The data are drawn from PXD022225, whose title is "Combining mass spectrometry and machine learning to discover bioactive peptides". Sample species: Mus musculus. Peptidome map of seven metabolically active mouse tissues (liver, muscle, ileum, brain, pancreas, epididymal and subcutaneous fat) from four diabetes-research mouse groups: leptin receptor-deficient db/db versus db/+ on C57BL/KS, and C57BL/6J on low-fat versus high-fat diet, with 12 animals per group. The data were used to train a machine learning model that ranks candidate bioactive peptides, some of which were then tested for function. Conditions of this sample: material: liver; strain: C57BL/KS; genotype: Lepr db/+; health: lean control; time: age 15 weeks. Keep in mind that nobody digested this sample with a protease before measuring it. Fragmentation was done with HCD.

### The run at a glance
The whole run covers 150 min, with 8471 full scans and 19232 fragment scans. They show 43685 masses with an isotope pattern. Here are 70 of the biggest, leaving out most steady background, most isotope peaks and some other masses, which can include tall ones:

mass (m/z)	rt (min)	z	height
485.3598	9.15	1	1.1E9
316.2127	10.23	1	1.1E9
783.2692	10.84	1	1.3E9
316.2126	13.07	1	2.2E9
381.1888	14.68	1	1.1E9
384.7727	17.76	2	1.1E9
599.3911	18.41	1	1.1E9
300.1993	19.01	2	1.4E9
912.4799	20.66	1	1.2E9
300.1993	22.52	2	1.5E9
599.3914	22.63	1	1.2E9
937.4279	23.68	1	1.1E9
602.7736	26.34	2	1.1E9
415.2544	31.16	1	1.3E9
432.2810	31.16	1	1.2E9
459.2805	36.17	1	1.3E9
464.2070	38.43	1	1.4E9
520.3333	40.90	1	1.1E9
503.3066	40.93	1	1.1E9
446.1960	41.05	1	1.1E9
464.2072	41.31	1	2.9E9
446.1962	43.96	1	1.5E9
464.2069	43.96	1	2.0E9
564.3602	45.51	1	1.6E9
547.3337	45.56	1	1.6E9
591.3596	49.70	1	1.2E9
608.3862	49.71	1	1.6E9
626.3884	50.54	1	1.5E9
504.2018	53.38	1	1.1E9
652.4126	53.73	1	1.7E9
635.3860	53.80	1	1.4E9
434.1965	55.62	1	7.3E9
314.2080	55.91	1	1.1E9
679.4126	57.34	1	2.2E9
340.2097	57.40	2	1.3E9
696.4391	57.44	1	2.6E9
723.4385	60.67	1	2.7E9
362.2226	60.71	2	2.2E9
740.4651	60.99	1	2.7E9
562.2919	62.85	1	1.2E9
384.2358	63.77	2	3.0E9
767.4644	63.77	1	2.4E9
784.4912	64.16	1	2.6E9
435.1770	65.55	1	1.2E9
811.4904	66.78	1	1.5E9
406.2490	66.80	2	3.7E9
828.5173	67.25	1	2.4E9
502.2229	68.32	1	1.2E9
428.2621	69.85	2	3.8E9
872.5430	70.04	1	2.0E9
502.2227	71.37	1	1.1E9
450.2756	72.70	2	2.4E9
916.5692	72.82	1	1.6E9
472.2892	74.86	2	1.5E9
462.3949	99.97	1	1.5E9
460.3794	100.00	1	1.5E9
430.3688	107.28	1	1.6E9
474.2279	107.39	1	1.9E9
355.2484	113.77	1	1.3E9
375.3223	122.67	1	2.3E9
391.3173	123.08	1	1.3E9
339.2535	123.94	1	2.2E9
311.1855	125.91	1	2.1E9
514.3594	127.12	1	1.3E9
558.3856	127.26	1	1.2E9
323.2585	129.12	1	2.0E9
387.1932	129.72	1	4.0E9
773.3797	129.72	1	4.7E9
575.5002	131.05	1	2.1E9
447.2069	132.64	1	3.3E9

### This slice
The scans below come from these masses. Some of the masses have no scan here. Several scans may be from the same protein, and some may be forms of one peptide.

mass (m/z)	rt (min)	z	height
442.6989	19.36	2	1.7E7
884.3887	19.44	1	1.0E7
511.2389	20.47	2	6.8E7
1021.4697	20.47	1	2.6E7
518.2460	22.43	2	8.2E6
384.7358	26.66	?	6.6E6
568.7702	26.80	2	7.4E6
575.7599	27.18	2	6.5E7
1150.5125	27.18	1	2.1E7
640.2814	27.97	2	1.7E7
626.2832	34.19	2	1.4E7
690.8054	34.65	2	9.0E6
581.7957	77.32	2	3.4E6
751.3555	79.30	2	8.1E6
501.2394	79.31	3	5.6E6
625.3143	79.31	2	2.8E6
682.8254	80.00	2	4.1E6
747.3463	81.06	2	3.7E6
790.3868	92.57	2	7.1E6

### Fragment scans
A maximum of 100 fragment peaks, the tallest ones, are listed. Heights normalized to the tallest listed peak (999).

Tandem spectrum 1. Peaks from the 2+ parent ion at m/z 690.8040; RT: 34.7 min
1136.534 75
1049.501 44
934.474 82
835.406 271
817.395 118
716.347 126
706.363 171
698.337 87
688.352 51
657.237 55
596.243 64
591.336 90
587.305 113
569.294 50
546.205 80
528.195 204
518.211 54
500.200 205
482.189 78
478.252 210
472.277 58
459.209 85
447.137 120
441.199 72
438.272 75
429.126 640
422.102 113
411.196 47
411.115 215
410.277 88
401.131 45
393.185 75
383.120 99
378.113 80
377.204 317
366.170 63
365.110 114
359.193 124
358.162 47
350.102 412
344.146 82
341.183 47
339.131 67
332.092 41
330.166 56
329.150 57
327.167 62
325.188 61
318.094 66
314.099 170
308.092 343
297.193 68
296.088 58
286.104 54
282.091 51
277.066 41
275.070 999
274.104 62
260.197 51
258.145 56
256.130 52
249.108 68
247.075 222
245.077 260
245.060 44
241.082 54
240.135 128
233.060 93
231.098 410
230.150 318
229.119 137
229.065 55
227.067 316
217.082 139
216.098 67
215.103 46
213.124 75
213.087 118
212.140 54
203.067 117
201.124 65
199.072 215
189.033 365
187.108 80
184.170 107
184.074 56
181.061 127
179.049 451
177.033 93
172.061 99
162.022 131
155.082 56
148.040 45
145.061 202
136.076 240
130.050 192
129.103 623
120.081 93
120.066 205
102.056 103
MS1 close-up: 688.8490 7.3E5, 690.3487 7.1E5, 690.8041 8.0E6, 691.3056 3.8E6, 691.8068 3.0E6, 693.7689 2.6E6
Putative IDs: {"EDSDVEDLTKET": 0.99}
Protein: Legumain (Lgmn, O89017)
Ions assigned:
- 102.056: a1
- 120.066: y1
- 217.082: a2
- 227.067: b2-H2O
- 231.098: y2-H2O
- 245.077: b2
- 249.108: y2
- 314.099: b3-H2O
- 318.094: DSD internal
- 330.166: DLT internal
- 344.146: DVE internal
- 358.162: EDL internal
- 359.193: y3-H2O
- 377.204: y3
- 429.126: b4-H2O
- 447.137: b4
- 459.209: EDLT internal
- 472.277: LTKE internal
- 478.252: y4
- 518.211: a5
- 528.195: b5-H2O
- 546.205: b5
- 591.336: y5
- 657.237: b6-H2O
- 688.352: y6-H2O
- 706.363: y6
- 817.395: y7-H2O
- 835.406: y7
- 934.474: y8
- 1049.501: y9
- 1136.534: y10

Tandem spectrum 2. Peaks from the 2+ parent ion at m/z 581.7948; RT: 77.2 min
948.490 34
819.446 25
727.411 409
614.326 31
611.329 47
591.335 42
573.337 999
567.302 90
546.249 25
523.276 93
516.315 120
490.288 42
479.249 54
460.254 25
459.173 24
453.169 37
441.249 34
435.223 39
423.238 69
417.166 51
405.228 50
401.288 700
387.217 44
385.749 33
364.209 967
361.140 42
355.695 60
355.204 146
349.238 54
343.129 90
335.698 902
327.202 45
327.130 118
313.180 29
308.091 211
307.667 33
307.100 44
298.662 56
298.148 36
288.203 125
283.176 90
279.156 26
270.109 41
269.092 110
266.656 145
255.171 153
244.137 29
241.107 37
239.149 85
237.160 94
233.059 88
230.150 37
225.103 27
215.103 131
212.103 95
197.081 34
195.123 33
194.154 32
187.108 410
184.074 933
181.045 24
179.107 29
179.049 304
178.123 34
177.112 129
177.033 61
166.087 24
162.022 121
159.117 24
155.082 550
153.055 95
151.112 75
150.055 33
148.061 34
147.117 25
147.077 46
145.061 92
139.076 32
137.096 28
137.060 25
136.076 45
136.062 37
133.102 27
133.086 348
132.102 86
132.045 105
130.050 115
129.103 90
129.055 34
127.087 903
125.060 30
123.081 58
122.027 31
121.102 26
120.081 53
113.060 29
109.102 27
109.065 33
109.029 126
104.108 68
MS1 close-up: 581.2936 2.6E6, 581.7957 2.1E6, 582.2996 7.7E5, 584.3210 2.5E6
Putative IDs: {"DVEDLTKETL": 0.55}
Protein: Legumain (Lgmn, O89017), if the peptide is right
Ions assigned:
- 132.102: y1
- 187.108: a2
- 215.103: b2
- 459.173: b4
- 490.288: y4
- 591.335: y5
- 819.446: y7
- 948.490: y8

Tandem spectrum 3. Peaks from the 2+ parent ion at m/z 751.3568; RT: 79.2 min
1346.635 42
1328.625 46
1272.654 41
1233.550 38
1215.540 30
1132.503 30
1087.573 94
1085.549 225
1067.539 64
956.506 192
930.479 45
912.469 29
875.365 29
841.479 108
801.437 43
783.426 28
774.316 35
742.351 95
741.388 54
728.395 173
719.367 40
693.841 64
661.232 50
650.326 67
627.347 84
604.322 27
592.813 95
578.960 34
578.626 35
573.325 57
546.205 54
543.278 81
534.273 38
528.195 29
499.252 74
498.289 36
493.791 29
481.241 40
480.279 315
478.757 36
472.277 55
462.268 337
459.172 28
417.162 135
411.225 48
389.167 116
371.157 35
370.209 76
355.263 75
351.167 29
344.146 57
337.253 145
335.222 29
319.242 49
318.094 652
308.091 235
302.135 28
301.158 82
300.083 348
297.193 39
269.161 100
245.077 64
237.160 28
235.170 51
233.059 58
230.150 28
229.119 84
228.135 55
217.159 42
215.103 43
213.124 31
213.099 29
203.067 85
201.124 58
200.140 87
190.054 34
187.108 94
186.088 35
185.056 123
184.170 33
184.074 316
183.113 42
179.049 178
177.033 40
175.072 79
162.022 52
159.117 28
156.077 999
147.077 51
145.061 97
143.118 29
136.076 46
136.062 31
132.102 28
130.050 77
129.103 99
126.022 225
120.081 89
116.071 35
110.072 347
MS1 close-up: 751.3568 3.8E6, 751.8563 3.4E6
Putative IDs: {"DSDVEDLTKETLH": 0.99}
Protein: Legumain (Lgmn, O89017)
Ions assigned:
- 110.072: imm(H)
- 156.077: y1
- 175.072: a2
- 185.056: b2-H2O
- 187.108: DV-CO internal
- 201.124: VE-CO internal
- 203.067: b2
- 215.103: DV internal
- 229.119: VE internal
- 230.150: TK internal
- 245.077: ED internal
- 269.161: y2
- 300.083: b3-H2O
- 302.135: SDV internal
- 318.094: b3
- 344.146: DVE internal
- 370.209: y3
- 389.167: a4
- 417.162: b4
- 459.172: DVED internal
- 472.277: LTKE internal
- 478.757: y8^2+
- 481.241: y4-H2O
- 499.252: y4
- 528.195: b5-H2O
- 534.273: y9-H2O^2+
- 543.278: y9^2+
- 546.205: b5
- 592.813: y10^2+
- 627.347: y5
- 650.326: y11^2+
- 661.232: b6
- 693.841: y12^2+
- 728.395: y6
- 742.351: p-H2O^2+
- 774.316: b7
- 841.479: y7
- 875.365: b8
- 956.506: y8
- 1067.539: y9-H2O
- 1085.549: y9
- 1132.503: b10
- 1215.540: b11-H2O
- 1233.550: b11
- 1328.625: b12-H2O
- 1346.635: b12

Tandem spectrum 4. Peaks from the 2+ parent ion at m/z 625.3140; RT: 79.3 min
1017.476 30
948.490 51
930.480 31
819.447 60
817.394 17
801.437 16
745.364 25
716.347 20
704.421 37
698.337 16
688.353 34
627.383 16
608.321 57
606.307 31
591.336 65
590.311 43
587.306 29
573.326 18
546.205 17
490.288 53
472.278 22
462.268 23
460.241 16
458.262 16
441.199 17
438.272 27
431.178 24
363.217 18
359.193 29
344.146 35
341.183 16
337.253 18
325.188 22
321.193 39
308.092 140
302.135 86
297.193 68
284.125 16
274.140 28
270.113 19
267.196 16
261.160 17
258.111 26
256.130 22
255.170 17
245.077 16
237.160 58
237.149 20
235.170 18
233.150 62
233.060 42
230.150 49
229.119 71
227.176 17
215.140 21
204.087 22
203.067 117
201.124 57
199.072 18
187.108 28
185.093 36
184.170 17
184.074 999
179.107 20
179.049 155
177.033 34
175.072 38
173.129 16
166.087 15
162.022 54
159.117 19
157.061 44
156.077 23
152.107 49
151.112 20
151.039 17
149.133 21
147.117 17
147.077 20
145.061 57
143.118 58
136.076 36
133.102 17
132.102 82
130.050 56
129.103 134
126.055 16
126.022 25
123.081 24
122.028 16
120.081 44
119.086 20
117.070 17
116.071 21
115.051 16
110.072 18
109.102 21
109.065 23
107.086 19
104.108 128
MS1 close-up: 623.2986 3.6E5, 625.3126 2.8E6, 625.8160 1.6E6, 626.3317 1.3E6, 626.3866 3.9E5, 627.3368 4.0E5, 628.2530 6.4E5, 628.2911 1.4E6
Putative IDs: {"SDVEDLTKETL": 0.99}
Protein: Legumain (Lgmn, O89017)
Ions assigned:
- 132.102: y1
- 175.072: a2
- 203.067: b2
- 215.140: y2-H2O
- 233.150: y2
- 274.140: a3
- 284.125: b3-H2O
- 302.135: b3
- 431.178: b4
- 472.278: y4-H2O
- 490.288: y4
- 546.205: b5
- 573.326: y5-H2O
- 591.336: y5
- 704.421: y6
- 801.437: y7-H2O
- 819.447: y7
- 930.480: y8-H2O
- 948.490: y8
- 1017.476: b9

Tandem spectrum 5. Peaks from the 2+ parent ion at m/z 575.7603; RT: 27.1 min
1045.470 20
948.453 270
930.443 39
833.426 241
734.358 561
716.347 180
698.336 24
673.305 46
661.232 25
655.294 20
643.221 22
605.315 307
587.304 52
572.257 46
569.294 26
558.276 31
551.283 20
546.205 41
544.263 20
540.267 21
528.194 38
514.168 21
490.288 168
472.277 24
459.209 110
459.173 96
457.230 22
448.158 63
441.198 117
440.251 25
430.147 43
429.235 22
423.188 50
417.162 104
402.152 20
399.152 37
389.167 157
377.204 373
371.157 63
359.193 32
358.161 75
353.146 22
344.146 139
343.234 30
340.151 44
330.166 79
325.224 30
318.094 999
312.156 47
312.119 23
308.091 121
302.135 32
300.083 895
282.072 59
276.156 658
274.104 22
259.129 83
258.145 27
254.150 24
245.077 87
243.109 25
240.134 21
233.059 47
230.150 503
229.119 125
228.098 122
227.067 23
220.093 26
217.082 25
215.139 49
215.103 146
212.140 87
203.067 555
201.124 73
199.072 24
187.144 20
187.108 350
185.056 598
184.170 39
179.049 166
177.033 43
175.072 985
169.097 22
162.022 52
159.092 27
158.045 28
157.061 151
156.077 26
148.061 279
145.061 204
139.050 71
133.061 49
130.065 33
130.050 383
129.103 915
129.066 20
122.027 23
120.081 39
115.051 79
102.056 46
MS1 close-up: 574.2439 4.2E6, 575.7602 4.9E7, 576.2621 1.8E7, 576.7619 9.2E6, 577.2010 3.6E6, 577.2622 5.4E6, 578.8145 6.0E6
Against scan 3, this peptide measures about 351.19 Da lighter. Recurring here: scan 3's b2, b3, b4, b5 and b6. Moved by the same mass: that scan's y4 to 148.061 (y1 here), y5 to 276.156 (y2 here), y6 to 377.204 (y3 here), y7 to 490.288 (y4 here), y8 to 605.315 (y5 here).
Putative IDs: {"DSDVEDLTKE": 0.99}
Protein: Legumain (Lgmn, O89017)
Ions assigned:
- 102.056: imm(E)
- 130.050: y1-H2O
- 148.061: y1
- 175.072: a2
- 185.056: b2-H2O
- 187.108: DV-CO internal
- 187.144: LT-CO internal
- 201.124: VE-CO internal
- 203.067: b2
- 212.140: TK-H2O internal
- 215.103: DV internal
- 215.139: LT internal
- 217.082: ED-CO internal
- 227.067: ED-H2O internal
- 229.119: VE internal
- 230.150: TK internal
- 245.077: ED internal
- 258.145: y2-H2O
- 259.129: y2-NH3
- 276.156: y2
- 300.083: b3-H2O
- 302.135: SDV internal
- 312.156: DLT-H2O internal
- 318.094: b3
- 325.224: LTK-H2O internal
- 330.166: DLT internal
- 340.151: EDL-H2O internal
- 343.234: LTK internal
- 344.146: DVE internal
- 358.161: EDL internal
- 359.193: y3-H2O
- 377.204: y3
- 389.167: a4
- 399.152: b4-H2O
- 417.162: b4
- 457.230: VEDL internal
- 459.173: DVED internal
- 459.209: EDLT internal
- 472.277: y4-H2O
- 490.288: y4
- 528.194: b5-H2O
- 546.205: b5
- 587.304: y5-H2O
- 605.315: y5
- 643.221: b6-H2O
- 661.232: b6
- 716.347: y6-H2O
- 734.358: y6
- 833.426: y7
- 930.443: y8-H2O
- 948.453: y8

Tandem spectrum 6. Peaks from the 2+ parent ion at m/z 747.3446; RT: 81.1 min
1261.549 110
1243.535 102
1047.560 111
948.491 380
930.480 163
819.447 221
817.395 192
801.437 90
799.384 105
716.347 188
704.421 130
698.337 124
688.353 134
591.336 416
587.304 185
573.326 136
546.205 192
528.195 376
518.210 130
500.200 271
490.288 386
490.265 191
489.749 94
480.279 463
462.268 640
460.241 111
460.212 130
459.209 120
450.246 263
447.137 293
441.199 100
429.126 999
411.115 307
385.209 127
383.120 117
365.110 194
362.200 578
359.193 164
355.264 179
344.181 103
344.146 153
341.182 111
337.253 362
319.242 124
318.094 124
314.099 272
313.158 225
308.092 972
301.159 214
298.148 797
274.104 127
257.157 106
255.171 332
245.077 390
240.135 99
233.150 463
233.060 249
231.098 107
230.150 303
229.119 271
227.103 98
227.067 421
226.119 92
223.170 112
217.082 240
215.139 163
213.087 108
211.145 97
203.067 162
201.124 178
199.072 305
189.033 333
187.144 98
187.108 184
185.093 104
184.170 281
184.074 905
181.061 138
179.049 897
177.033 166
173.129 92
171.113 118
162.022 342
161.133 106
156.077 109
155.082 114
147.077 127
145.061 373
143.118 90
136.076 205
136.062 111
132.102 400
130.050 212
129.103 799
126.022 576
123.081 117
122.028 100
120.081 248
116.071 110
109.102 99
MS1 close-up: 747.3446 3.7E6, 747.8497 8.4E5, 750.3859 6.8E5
Compared with scan 1, the neutral mass is about 113.08 Da heavier. The peaks in common include that scan's b2, b4 and b5. Moved by the same mass: scan 1's y1 to 233.150 (y2 here), y3 to 490.288 (y4 here), y4 to 591.336 (y5 here), y5 to 704.421 (y6 here), y6 to 819.447 (y7 here).
Putative IDs: {"EDSDVEDLTKETL": 0.99}
Protein: Legumain (Lgmn, O89017)
Ions assigned:
- 132.102: y1
- 215.139: y2-H2O
- 217.082: a2
- 227.067: b2-H2O
- 233.150: y2
- 245.077: b2
- 314.099: b3-H2O
- 318.094: DSD internal
- 341.182: TKE-H2O internal
- 344.146: DVE internal
- 344.181: y3-H2O
- 359.193: TKE internal
- 429.126: b4-H2O
- 447.137: b4
- 459.209: EDLT internal
- 460.241: TKET internal
- 490.288: y4
- 518.210: a5
- 528.195: b5-H2O
- 546.205: b5
- 573.326: y5-H2O
- 591.336: y5
- 704.421: y6
- 801.437: y7-H2O
- 819.447: y7
- 930.480: y8-H2O
- 948.491: y8
- 1047.560: y9
- 1243.535: b11-H2O
- 1261.549: b11

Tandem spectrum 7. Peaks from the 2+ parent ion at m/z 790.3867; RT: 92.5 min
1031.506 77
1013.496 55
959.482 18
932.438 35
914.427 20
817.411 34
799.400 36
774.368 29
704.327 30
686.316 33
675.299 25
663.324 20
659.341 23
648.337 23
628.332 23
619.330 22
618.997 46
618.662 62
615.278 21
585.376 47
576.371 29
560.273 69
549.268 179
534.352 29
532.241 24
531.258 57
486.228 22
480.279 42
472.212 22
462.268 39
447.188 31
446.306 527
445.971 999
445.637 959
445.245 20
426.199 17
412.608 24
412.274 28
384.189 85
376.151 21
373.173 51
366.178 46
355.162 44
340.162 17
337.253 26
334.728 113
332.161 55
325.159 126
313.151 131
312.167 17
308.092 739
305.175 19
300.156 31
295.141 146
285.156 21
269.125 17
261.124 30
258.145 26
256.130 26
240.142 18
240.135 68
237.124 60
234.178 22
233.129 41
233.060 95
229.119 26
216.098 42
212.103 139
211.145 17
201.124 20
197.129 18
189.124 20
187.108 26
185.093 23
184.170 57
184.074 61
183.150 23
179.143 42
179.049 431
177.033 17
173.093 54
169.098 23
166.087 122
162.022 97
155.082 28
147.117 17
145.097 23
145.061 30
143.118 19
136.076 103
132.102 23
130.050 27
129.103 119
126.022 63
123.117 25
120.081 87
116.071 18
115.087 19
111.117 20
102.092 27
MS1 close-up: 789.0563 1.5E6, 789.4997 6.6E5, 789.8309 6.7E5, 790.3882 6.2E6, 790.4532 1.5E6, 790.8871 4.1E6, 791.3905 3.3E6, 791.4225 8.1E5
Putative IDs: {"EKDPYALDVPNTAF": 0.99}
Protein: Melanoma inhibitory activity protein 2 (Mia2, Q91ZV0)
Ions assigned:
- 120.081: imm(F)
- 136.076: imm(Y)
- 166.087: y1
- 237.124: y2
- 240.135: b2-H2O
- 258.145: b2
- 355.162: b3-H2O
- 373.173: b3
- 531.258: y5-H2O
- 532.241: y5-NH3
- 549.268: y5
- 615.278: b5-H2O
- 648.337: y6
- 663.324: b12-H2O^2+
- 686.316: b6-H2O
- 704.327: b6
- 799.400: b7-H2O
- 817.411: b7
- 914.427: b8-H2O
- 932.438: b8
- 1013.496: b9-H2O
- 1031.506: b9

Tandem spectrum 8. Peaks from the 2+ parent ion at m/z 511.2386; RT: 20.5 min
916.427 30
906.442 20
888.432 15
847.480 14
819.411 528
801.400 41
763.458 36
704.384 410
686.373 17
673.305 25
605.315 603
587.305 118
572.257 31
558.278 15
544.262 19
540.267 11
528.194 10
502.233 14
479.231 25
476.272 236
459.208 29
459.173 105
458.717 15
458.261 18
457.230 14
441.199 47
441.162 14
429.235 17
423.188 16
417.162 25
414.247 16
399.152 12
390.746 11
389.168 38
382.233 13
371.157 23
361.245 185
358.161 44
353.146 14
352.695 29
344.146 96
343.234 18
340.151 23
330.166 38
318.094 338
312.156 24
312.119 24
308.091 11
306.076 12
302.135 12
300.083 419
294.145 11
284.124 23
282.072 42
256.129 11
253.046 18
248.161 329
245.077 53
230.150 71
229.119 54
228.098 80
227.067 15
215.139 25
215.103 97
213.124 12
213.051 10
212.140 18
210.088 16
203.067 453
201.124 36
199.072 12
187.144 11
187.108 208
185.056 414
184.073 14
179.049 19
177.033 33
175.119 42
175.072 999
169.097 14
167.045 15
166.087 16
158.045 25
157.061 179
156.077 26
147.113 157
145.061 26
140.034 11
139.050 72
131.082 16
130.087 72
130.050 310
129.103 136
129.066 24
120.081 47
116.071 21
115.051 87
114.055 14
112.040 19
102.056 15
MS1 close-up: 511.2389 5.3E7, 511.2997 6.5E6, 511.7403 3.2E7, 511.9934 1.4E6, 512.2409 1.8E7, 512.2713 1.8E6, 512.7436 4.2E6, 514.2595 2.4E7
Relative to scan 5, this peptide measures about 129.04 Da lighter. Shared peaks include that scan's b2, b3 and b4. Moved by the same mass: scan 5's y2 to 147.113 (y1 here), y3 to 248.161 (y2 here), y4 to 361.245 (y3 here), y5 to 476.272 (y4 here), y6 to 605.315 (y5 here).
Putative IDs: {"DSDVEDLTK": 0.99}
Protein: Legumain (Lgmn, O89017)
Ions assigned:
- 102.056: imm(E)
- 129.103: y1-H2O
- 130.087: y1-NH3
- 147.113: y1
- 175.072: a2
- 185.056: b2-H2O
- 187.108: DV-CO internal
- 187.144: LT-CO internal
- 201.124: VE-CO internal
- 203.067: b2
- 215.103: DV internal
- 215.139: LT internal
- 227.067: ED-H2O internal
- 229.119: VE internal
- 230.150: y2-H2O
- 245.077: ED internal
- 248.161: y2
- 284.124: SDV-H2O internal
- 300.083: b3-H2O
- 302.135: SDV internal
- 312.156: DLT-H2O internal
- 318.094: b3
- 330.166: DLT internal
- 340.151: EDL-H2O internal
- 343.234: y3-H2O
- 344.146: DVE internal
- 352.695: y6^2+
- 358.161: EDL internal
- 361.245: y3
- 389.168: a4
- 399.152: b4-H2O
- 417.162: b4
- 457.230: VEDL internal
- 458.261: y4-H2O
- 459.173: DVED internal
- 459.208: EDLT internal
- 476.272: y4
- 502.233: p-H2O^2+
- 528.194: b5-H2O
- 587.305: y5-H2O
- 605.315: y5
- 686.373: y6-H2O
- 704.384: y6
- 801.400: y7-H2O
- 819.411: y7
- 888.432: y8-H2O
- 906.442: y8

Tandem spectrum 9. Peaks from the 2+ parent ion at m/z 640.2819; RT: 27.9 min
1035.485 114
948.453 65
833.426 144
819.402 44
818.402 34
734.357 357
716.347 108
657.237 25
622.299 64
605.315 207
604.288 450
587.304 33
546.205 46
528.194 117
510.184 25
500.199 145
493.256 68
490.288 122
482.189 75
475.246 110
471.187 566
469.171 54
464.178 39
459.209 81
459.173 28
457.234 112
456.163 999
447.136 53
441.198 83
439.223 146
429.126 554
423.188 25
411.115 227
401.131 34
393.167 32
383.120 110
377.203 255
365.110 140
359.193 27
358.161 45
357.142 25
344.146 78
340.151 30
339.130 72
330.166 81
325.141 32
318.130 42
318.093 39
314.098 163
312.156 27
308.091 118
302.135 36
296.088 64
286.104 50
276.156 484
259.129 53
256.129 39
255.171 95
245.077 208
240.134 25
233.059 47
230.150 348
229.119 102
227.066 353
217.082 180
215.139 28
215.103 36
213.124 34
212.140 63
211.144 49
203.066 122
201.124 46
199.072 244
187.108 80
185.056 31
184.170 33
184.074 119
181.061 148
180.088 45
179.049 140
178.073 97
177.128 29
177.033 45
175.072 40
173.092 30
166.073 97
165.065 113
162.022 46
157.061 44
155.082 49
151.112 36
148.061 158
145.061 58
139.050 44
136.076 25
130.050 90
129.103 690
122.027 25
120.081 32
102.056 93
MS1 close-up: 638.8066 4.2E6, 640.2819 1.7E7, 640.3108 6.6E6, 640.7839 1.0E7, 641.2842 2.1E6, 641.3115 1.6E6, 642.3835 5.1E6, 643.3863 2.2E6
Compared with scan 1, the neutral mass is about 101.04 Da lighter. The peaks in common include that scan's b2, b4 and b5. Moved by the same mass: scan 1's y2 to 148.061 (y1 here), y3 to 276.156 (y2 here), y4 to 377.203 (y3 here), y5 to 490.288 (y4 here), y6 to 605.315 (y5 here).
Putative IDs: {"EDSDVEDLTKE": 0.99}
Protein: Legumain (Lgmn, O89017)
Ions assigned:
- 102.056: a1
- 130.050: y1-H2O
- 148.061: y1
- 217.082: a2
- 227.066: b2-H2O
- 245.077: b2
- 259.129: y2-NH3
- 276.156: y2
- 302.135: SDV internal
- 312.156: DLT-H2O internal
- 314.098: b3-H2O
- 318.093: DSD internal
- 330.166: DLT internal
- 340.151: EDL-H2O internal
- 344.146: DVE internal
- 358.161: EDL internal
- 359.193: y3-H2O
- 377.203: y3
- 429.126: b4-H2O
- 447.136: b4
- 459.173: DVED internal
- 459.209: EDLT internal
- 490.288: y4
- 528.194: b5-H2O
- 546.205: b5
- 587.304: y5-H2O
- 605.315: y5
- 657.237: b6-H2O
- 716.347: y6-H2O
- 734.357: y6
- 833.426: y7
- 948.453: y8
- 1035.485: y9

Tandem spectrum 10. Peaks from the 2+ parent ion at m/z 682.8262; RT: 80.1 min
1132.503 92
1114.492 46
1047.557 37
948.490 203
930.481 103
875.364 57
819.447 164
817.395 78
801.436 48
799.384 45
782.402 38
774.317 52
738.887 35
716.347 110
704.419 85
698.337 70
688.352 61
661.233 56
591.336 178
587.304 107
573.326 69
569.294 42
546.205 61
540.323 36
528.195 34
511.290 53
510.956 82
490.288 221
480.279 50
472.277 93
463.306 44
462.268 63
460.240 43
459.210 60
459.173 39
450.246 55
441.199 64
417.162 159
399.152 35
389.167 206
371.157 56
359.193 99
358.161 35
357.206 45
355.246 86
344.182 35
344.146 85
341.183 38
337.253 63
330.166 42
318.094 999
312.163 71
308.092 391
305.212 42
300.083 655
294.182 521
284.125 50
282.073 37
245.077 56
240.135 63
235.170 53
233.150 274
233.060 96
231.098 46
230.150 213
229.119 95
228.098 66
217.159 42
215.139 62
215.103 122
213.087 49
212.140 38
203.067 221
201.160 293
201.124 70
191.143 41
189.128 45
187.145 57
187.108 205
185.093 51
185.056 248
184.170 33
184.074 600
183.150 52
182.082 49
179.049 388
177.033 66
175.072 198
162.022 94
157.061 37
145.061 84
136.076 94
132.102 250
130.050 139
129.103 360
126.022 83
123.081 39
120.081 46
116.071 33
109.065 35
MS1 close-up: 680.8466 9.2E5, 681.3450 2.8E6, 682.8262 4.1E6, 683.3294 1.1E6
Against scan 4, this peptide measures about 115.02 Da heavier. Recurring here: that scan's y1, y2, y4, y5, y6, y7 and y8. Shifted by that mass: scan 4's b2 to 318.094 (b3 here), b3 to 417.162 (b4 here), b4 to 546.205 (b5 here), b5 to 661.233 (b6 here), b9 to 1132.503 (b10 here).
Putative IDs: {"DSDVEDLTKETL": 0.99}
Protein: Legumain (Lgmn, O89017)
Ions assigned:
- 132.102: y1
- 175.072: a2
- 185.056: b2-H2O
- 187.108: DV-CO internal
- 201.124: VE-CO internal
- 203.067: b2
- 212.140: TK-H2O internal
- 213.087: ET-H2O internal
- 215.103: DV internal
- 215.139: y2-H2O
- 229.119: VE internal
- 230.150: TK internal
- 231.098: ET internal
- 233.150: y2
- 245.077: ED internal
- 300.083: b3-H2O
- 318.094: b3
- 330.166: DLT internal
- 341.183: TKE-H2O internal
- 344.146: DVE internal
- 344.182: y3-H2O
- 358.161: EDL internal
- 359.193: TKE internal
- 389.167: a4
- 399.152: b4-H2O
- 417.162: b4
- 459.173: DVED internal
- 459.210: EDLT internal
- 460.240: TKET internal
- 472.277: y4-H2O
- 490.288: y4
- 528.195: b5-H2O
- 546.205: b5
- 573.326: y5-H2O
- 591.336: y5
- 661.233: b6
- 704.419: y6
- 774.317: b7
- 801.436: y7-H2O
- 819.447: y7
- 875.364: b8
- 930.481: y8-H2O
- 948.490: y8
- 1047.557: y9
- 1114.492: b10-H2O
- 1132.503: b10

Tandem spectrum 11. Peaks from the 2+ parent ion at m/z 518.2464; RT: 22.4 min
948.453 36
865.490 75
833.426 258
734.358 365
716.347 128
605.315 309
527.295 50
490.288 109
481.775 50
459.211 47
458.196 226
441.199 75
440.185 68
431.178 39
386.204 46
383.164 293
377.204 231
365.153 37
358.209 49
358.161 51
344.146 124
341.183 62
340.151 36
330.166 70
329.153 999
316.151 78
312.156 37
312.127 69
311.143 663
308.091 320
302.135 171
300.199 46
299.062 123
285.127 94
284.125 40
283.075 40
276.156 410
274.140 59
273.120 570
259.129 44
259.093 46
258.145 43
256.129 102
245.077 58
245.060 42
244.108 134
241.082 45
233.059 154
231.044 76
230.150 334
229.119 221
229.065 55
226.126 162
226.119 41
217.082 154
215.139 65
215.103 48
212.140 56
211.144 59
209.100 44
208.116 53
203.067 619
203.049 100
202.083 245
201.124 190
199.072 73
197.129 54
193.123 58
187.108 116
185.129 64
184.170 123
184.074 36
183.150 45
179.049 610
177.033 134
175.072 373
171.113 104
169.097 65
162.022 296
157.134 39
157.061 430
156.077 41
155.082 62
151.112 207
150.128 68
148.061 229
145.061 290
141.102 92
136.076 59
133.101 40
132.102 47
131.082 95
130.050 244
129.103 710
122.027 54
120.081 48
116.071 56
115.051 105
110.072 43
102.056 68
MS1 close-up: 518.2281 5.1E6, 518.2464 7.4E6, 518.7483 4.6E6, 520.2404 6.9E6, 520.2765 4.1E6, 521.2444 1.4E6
Compared with scan 5, this peptide measures about 115.03 Da lighter. Shared peaks include that scan's y1, y2, y3, y4, y5, y6, y7 and y8. Moved by the same mass: that scan's b3 to 203.067 (b2 here), b4 to 302.135 (b3 here), b5 to 431.178 (b4 here).
Putative IDs: {"SDVEDLTKE": 0.99}
Protein: Legumain (Lgmn, O89017)
Ions assigned:
- 102.056: imm(E)
- 130.050: y1-H2O
- 148.061: y1
- 175.072: a2
- 203.067: b2
- 258.145: y2-H2O
- 259.129: y2-NH3
- 274.140: a3
- 276.156: y2
- 284.125: b3-H2O
- 302.135: b3
- 312.156: DLT-H2O internal
- 330.166: DLT internal
- 340.151: EDL-H2O internal
- 344.146: DVE internal
- 358.161: EDL internal
- 377.204: y3
- 431.178: b4
- 459.211: EDLT internal
- 490.288: y4
- 605.315: y5
- 716.347: y6-H2O
- 734.358: y6
- 833.426: y7
- 948.453: y8

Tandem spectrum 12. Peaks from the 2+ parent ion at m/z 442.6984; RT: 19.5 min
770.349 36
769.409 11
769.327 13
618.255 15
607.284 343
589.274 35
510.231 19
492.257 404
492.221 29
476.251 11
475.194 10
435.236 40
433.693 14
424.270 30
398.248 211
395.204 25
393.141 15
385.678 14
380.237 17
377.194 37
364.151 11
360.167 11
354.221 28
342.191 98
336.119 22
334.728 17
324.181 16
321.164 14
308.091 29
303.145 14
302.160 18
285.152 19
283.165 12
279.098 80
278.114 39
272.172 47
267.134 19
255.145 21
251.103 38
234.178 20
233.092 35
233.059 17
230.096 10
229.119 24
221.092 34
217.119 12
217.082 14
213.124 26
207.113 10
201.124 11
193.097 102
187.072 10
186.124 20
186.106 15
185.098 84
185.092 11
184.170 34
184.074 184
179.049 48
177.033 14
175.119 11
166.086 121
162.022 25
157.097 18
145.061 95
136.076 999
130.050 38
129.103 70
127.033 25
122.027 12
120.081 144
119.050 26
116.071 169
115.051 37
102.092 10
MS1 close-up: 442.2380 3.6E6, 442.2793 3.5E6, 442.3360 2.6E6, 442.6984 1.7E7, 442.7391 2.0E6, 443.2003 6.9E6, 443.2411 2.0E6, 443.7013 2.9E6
Putative IDs: {"GGYDGYRP": 0.99}
Protein: Caprin-1 (Caprin1, Q60865)
Ions assigned:
- 115.051: b2
- 116.071: y1
- 136.076: imm(Y)
- 193.097: GY-CO internal
- 221.092: GY internal
- 251.103: YD-CO internal
- 255.145: y2-NH3
- 272.172: y2
- 278.114: b3
- 279.098: YD internal
- 336.119: GYD internal
- 377.194: GYR internal
- 385.678: y6^2+
- 393.141: b4
- 433.693: p-H2O^2+
- 435.236: y3
- 492.221: DGYR internal
- 492.257: y4
- 589.274: y5-H2O
- 607.284: y5
- 769.327: b7
- 770.349: y6

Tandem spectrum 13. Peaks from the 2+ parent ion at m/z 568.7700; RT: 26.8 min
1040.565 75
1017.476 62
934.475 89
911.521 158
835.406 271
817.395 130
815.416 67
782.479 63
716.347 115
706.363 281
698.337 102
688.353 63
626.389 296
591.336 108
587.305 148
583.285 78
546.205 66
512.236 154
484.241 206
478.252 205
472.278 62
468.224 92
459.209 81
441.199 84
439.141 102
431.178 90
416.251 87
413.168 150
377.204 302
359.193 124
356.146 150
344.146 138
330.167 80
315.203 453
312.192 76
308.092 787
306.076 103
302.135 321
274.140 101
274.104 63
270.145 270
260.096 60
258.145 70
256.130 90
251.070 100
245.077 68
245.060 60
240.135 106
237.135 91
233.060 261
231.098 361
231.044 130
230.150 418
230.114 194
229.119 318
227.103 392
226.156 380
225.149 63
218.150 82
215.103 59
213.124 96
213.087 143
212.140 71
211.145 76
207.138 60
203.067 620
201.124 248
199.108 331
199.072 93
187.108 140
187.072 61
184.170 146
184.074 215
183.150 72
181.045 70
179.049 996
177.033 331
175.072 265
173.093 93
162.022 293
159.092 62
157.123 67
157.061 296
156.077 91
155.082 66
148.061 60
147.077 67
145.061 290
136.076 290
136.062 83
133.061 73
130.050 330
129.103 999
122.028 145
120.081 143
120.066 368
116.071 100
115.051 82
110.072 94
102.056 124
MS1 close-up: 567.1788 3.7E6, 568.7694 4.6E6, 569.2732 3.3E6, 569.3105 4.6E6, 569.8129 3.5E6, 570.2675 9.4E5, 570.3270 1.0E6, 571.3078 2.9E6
Against scan 11, this peptide measures about 101.05 Da heavier. Shared peaks include scan 11's b2, b3 and b4. Moved by the same mass: scan 11's y2 to 377.204 (y3 here), y3 to 478.252 (y4 here), y4 to 591.336 (y5 here), y5 to 706.363 (y6 here), y6 to 835.406 (y7 here).
Putative IDs: {"SDVEDLTKET": 0.99}
Protein: Legumain (Lgmn, O89017)
Ions assigned:
- 102.056: y1-H2O
- 120.066: y1
- 175.072: a2
- 203.067: b2
- 231.098: y2-H2O
- 274.140: a3
- 302.135: b3
- 330.167: DLT internal
- 344.146: DVE internal
- 359.193: y3-H2O
- 377.204: y3
- 413.168: b4-H2O
- 431.178: b4
- 459.209: EDLT internal
- 472.278: LTKE internal
- 478.252: y4
- 546.205: b5
- 591.336: y5
- 688.353: y6-H2O
- 706.363: y6
- 817.395: y7-H2O
- 835.406: y7
- 934.475: y8
- 1017.476: b9

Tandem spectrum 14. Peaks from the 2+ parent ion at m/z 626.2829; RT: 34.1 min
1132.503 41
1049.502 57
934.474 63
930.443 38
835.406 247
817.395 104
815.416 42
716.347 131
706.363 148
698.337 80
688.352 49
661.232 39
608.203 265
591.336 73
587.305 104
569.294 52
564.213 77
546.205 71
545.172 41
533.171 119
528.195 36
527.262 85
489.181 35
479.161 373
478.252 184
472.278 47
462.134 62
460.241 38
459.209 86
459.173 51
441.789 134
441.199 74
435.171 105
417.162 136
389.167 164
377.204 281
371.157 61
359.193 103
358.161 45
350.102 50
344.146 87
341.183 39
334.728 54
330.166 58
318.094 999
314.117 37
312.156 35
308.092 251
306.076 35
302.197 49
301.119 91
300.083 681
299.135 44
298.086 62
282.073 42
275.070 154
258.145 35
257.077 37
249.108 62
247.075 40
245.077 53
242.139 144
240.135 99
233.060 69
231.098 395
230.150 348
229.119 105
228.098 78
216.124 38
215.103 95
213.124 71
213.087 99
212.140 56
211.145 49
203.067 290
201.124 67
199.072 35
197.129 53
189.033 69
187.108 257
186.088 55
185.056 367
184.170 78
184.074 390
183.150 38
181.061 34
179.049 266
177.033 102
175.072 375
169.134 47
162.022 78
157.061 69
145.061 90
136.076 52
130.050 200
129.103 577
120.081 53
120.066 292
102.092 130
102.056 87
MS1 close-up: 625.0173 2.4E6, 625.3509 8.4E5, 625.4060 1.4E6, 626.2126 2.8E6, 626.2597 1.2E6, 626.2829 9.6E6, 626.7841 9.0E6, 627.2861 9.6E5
Against scan 5, the neutral mass is about 101.05 Da heavier. The peaks in common include scan 5's b2, b3, b4, b5 and b6. Shifted by that mass: that scan's y1 to 249.108 (y2 here), y2 to 377.204 (y3 here), y3 to 478.252 (y4 here), y4 to 591.336 (y5 here), y5 to 706.363 (y6 here).
Putative IDs: {"DSDVEDLTKET": 0.99}
Protein: Legumain (Lgmn, O89017)
Ions assigned:
- 102.056: y1-H2O
- 120.066: y1
- 175.072: a2
- 185.056: b2-H2O
- 187.108: DV-CO internal
- 201.124: VE-CO internal
- 203.067: b2
- 212.140: TK-H2O internal
- 215.103: DV internal
- 229.119: VE internal
- 230.150: TK internal
- 231.098: y2-H2O
- 240.135: KE-H2O internal
- 245.077: ED internal
- 249.108: y2
- 258.145: KE internal
- 300.083: b3-H2O
- 312.156: DLT-H2O internal
- 318.094: b3
- 330.166: DLT internal
- 344.146: DVE internal
- 358.161: EDL internal
- 359.193: y3-H2O
- 377.204: y3
- 389.167: a4
- 417.162: b4
- 459.173: DVED internal
- 459.209: EDLT internal
- 460.241: y4-H2O
- 472.278: LTKE internal
- 478.252: y4
- 528.195: b5-H2O
- 546.205: b5
- 591.336: y5
- 661.232: b6
- 688.352: y6-H2O
- 706.363: y6
- 817.395: y7-H2O
- 835.406: y7
- 934.474: y8
- 1049.502: y9
- 1132.503: b10

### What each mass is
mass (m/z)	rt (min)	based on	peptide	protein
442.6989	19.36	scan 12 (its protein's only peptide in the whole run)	GGYDGYRP	Caprin1 (rests on one peptide)
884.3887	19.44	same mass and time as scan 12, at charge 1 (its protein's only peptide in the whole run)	GGYDGYRP	Caprin1 (rests on one peptide)
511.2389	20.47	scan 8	DSDVEDLTK	Lgmn
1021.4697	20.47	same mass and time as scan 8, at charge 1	DSDVEDLTK	Lgmn
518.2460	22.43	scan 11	SDVEDLTKE	Lgmn
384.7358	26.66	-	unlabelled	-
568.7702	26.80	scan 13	SDVEDLTKET	Lgmn
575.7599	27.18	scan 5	DSDVEDLTKE	Lgmn
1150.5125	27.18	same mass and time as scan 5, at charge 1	DSDVEDLTKE	Lgmn
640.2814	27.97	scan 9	EDSDVEDLTKE	Lgmn
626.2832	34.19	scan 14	DSDVEDLTKET	Lgmn
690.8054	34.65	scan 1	EDSDVEDLTKET	Lgmn
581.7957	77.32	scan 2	DVEDLTKETL (uncertain)	Lgmn, if the peptide is right
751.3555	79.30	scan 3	DSDVEDLTKETLH	Lgmn
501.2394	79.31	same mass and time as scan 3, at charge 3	DSDVEDLTKETLH	Lgmn
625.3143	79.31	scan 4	SDVEDLTKETL	Lgmn
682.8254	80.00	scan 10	DSDVEDLTKETL	Lgmn
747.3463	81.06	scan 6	EDSDVEDLTKETL	Lgmn
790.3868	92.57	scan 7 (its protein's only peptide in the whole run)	EKDPYALDVPNTAF	Mia2 (rests on one peptide)

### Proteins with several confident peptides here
- Scans 1, 3, 4, 5, 6, 8, 9, 10, 11, 13 and 14: 11 peptides of Legumain (Lgmn, O89017). These scans cover residues 241-254 of its 435 residues. Scan 2 may belong here too.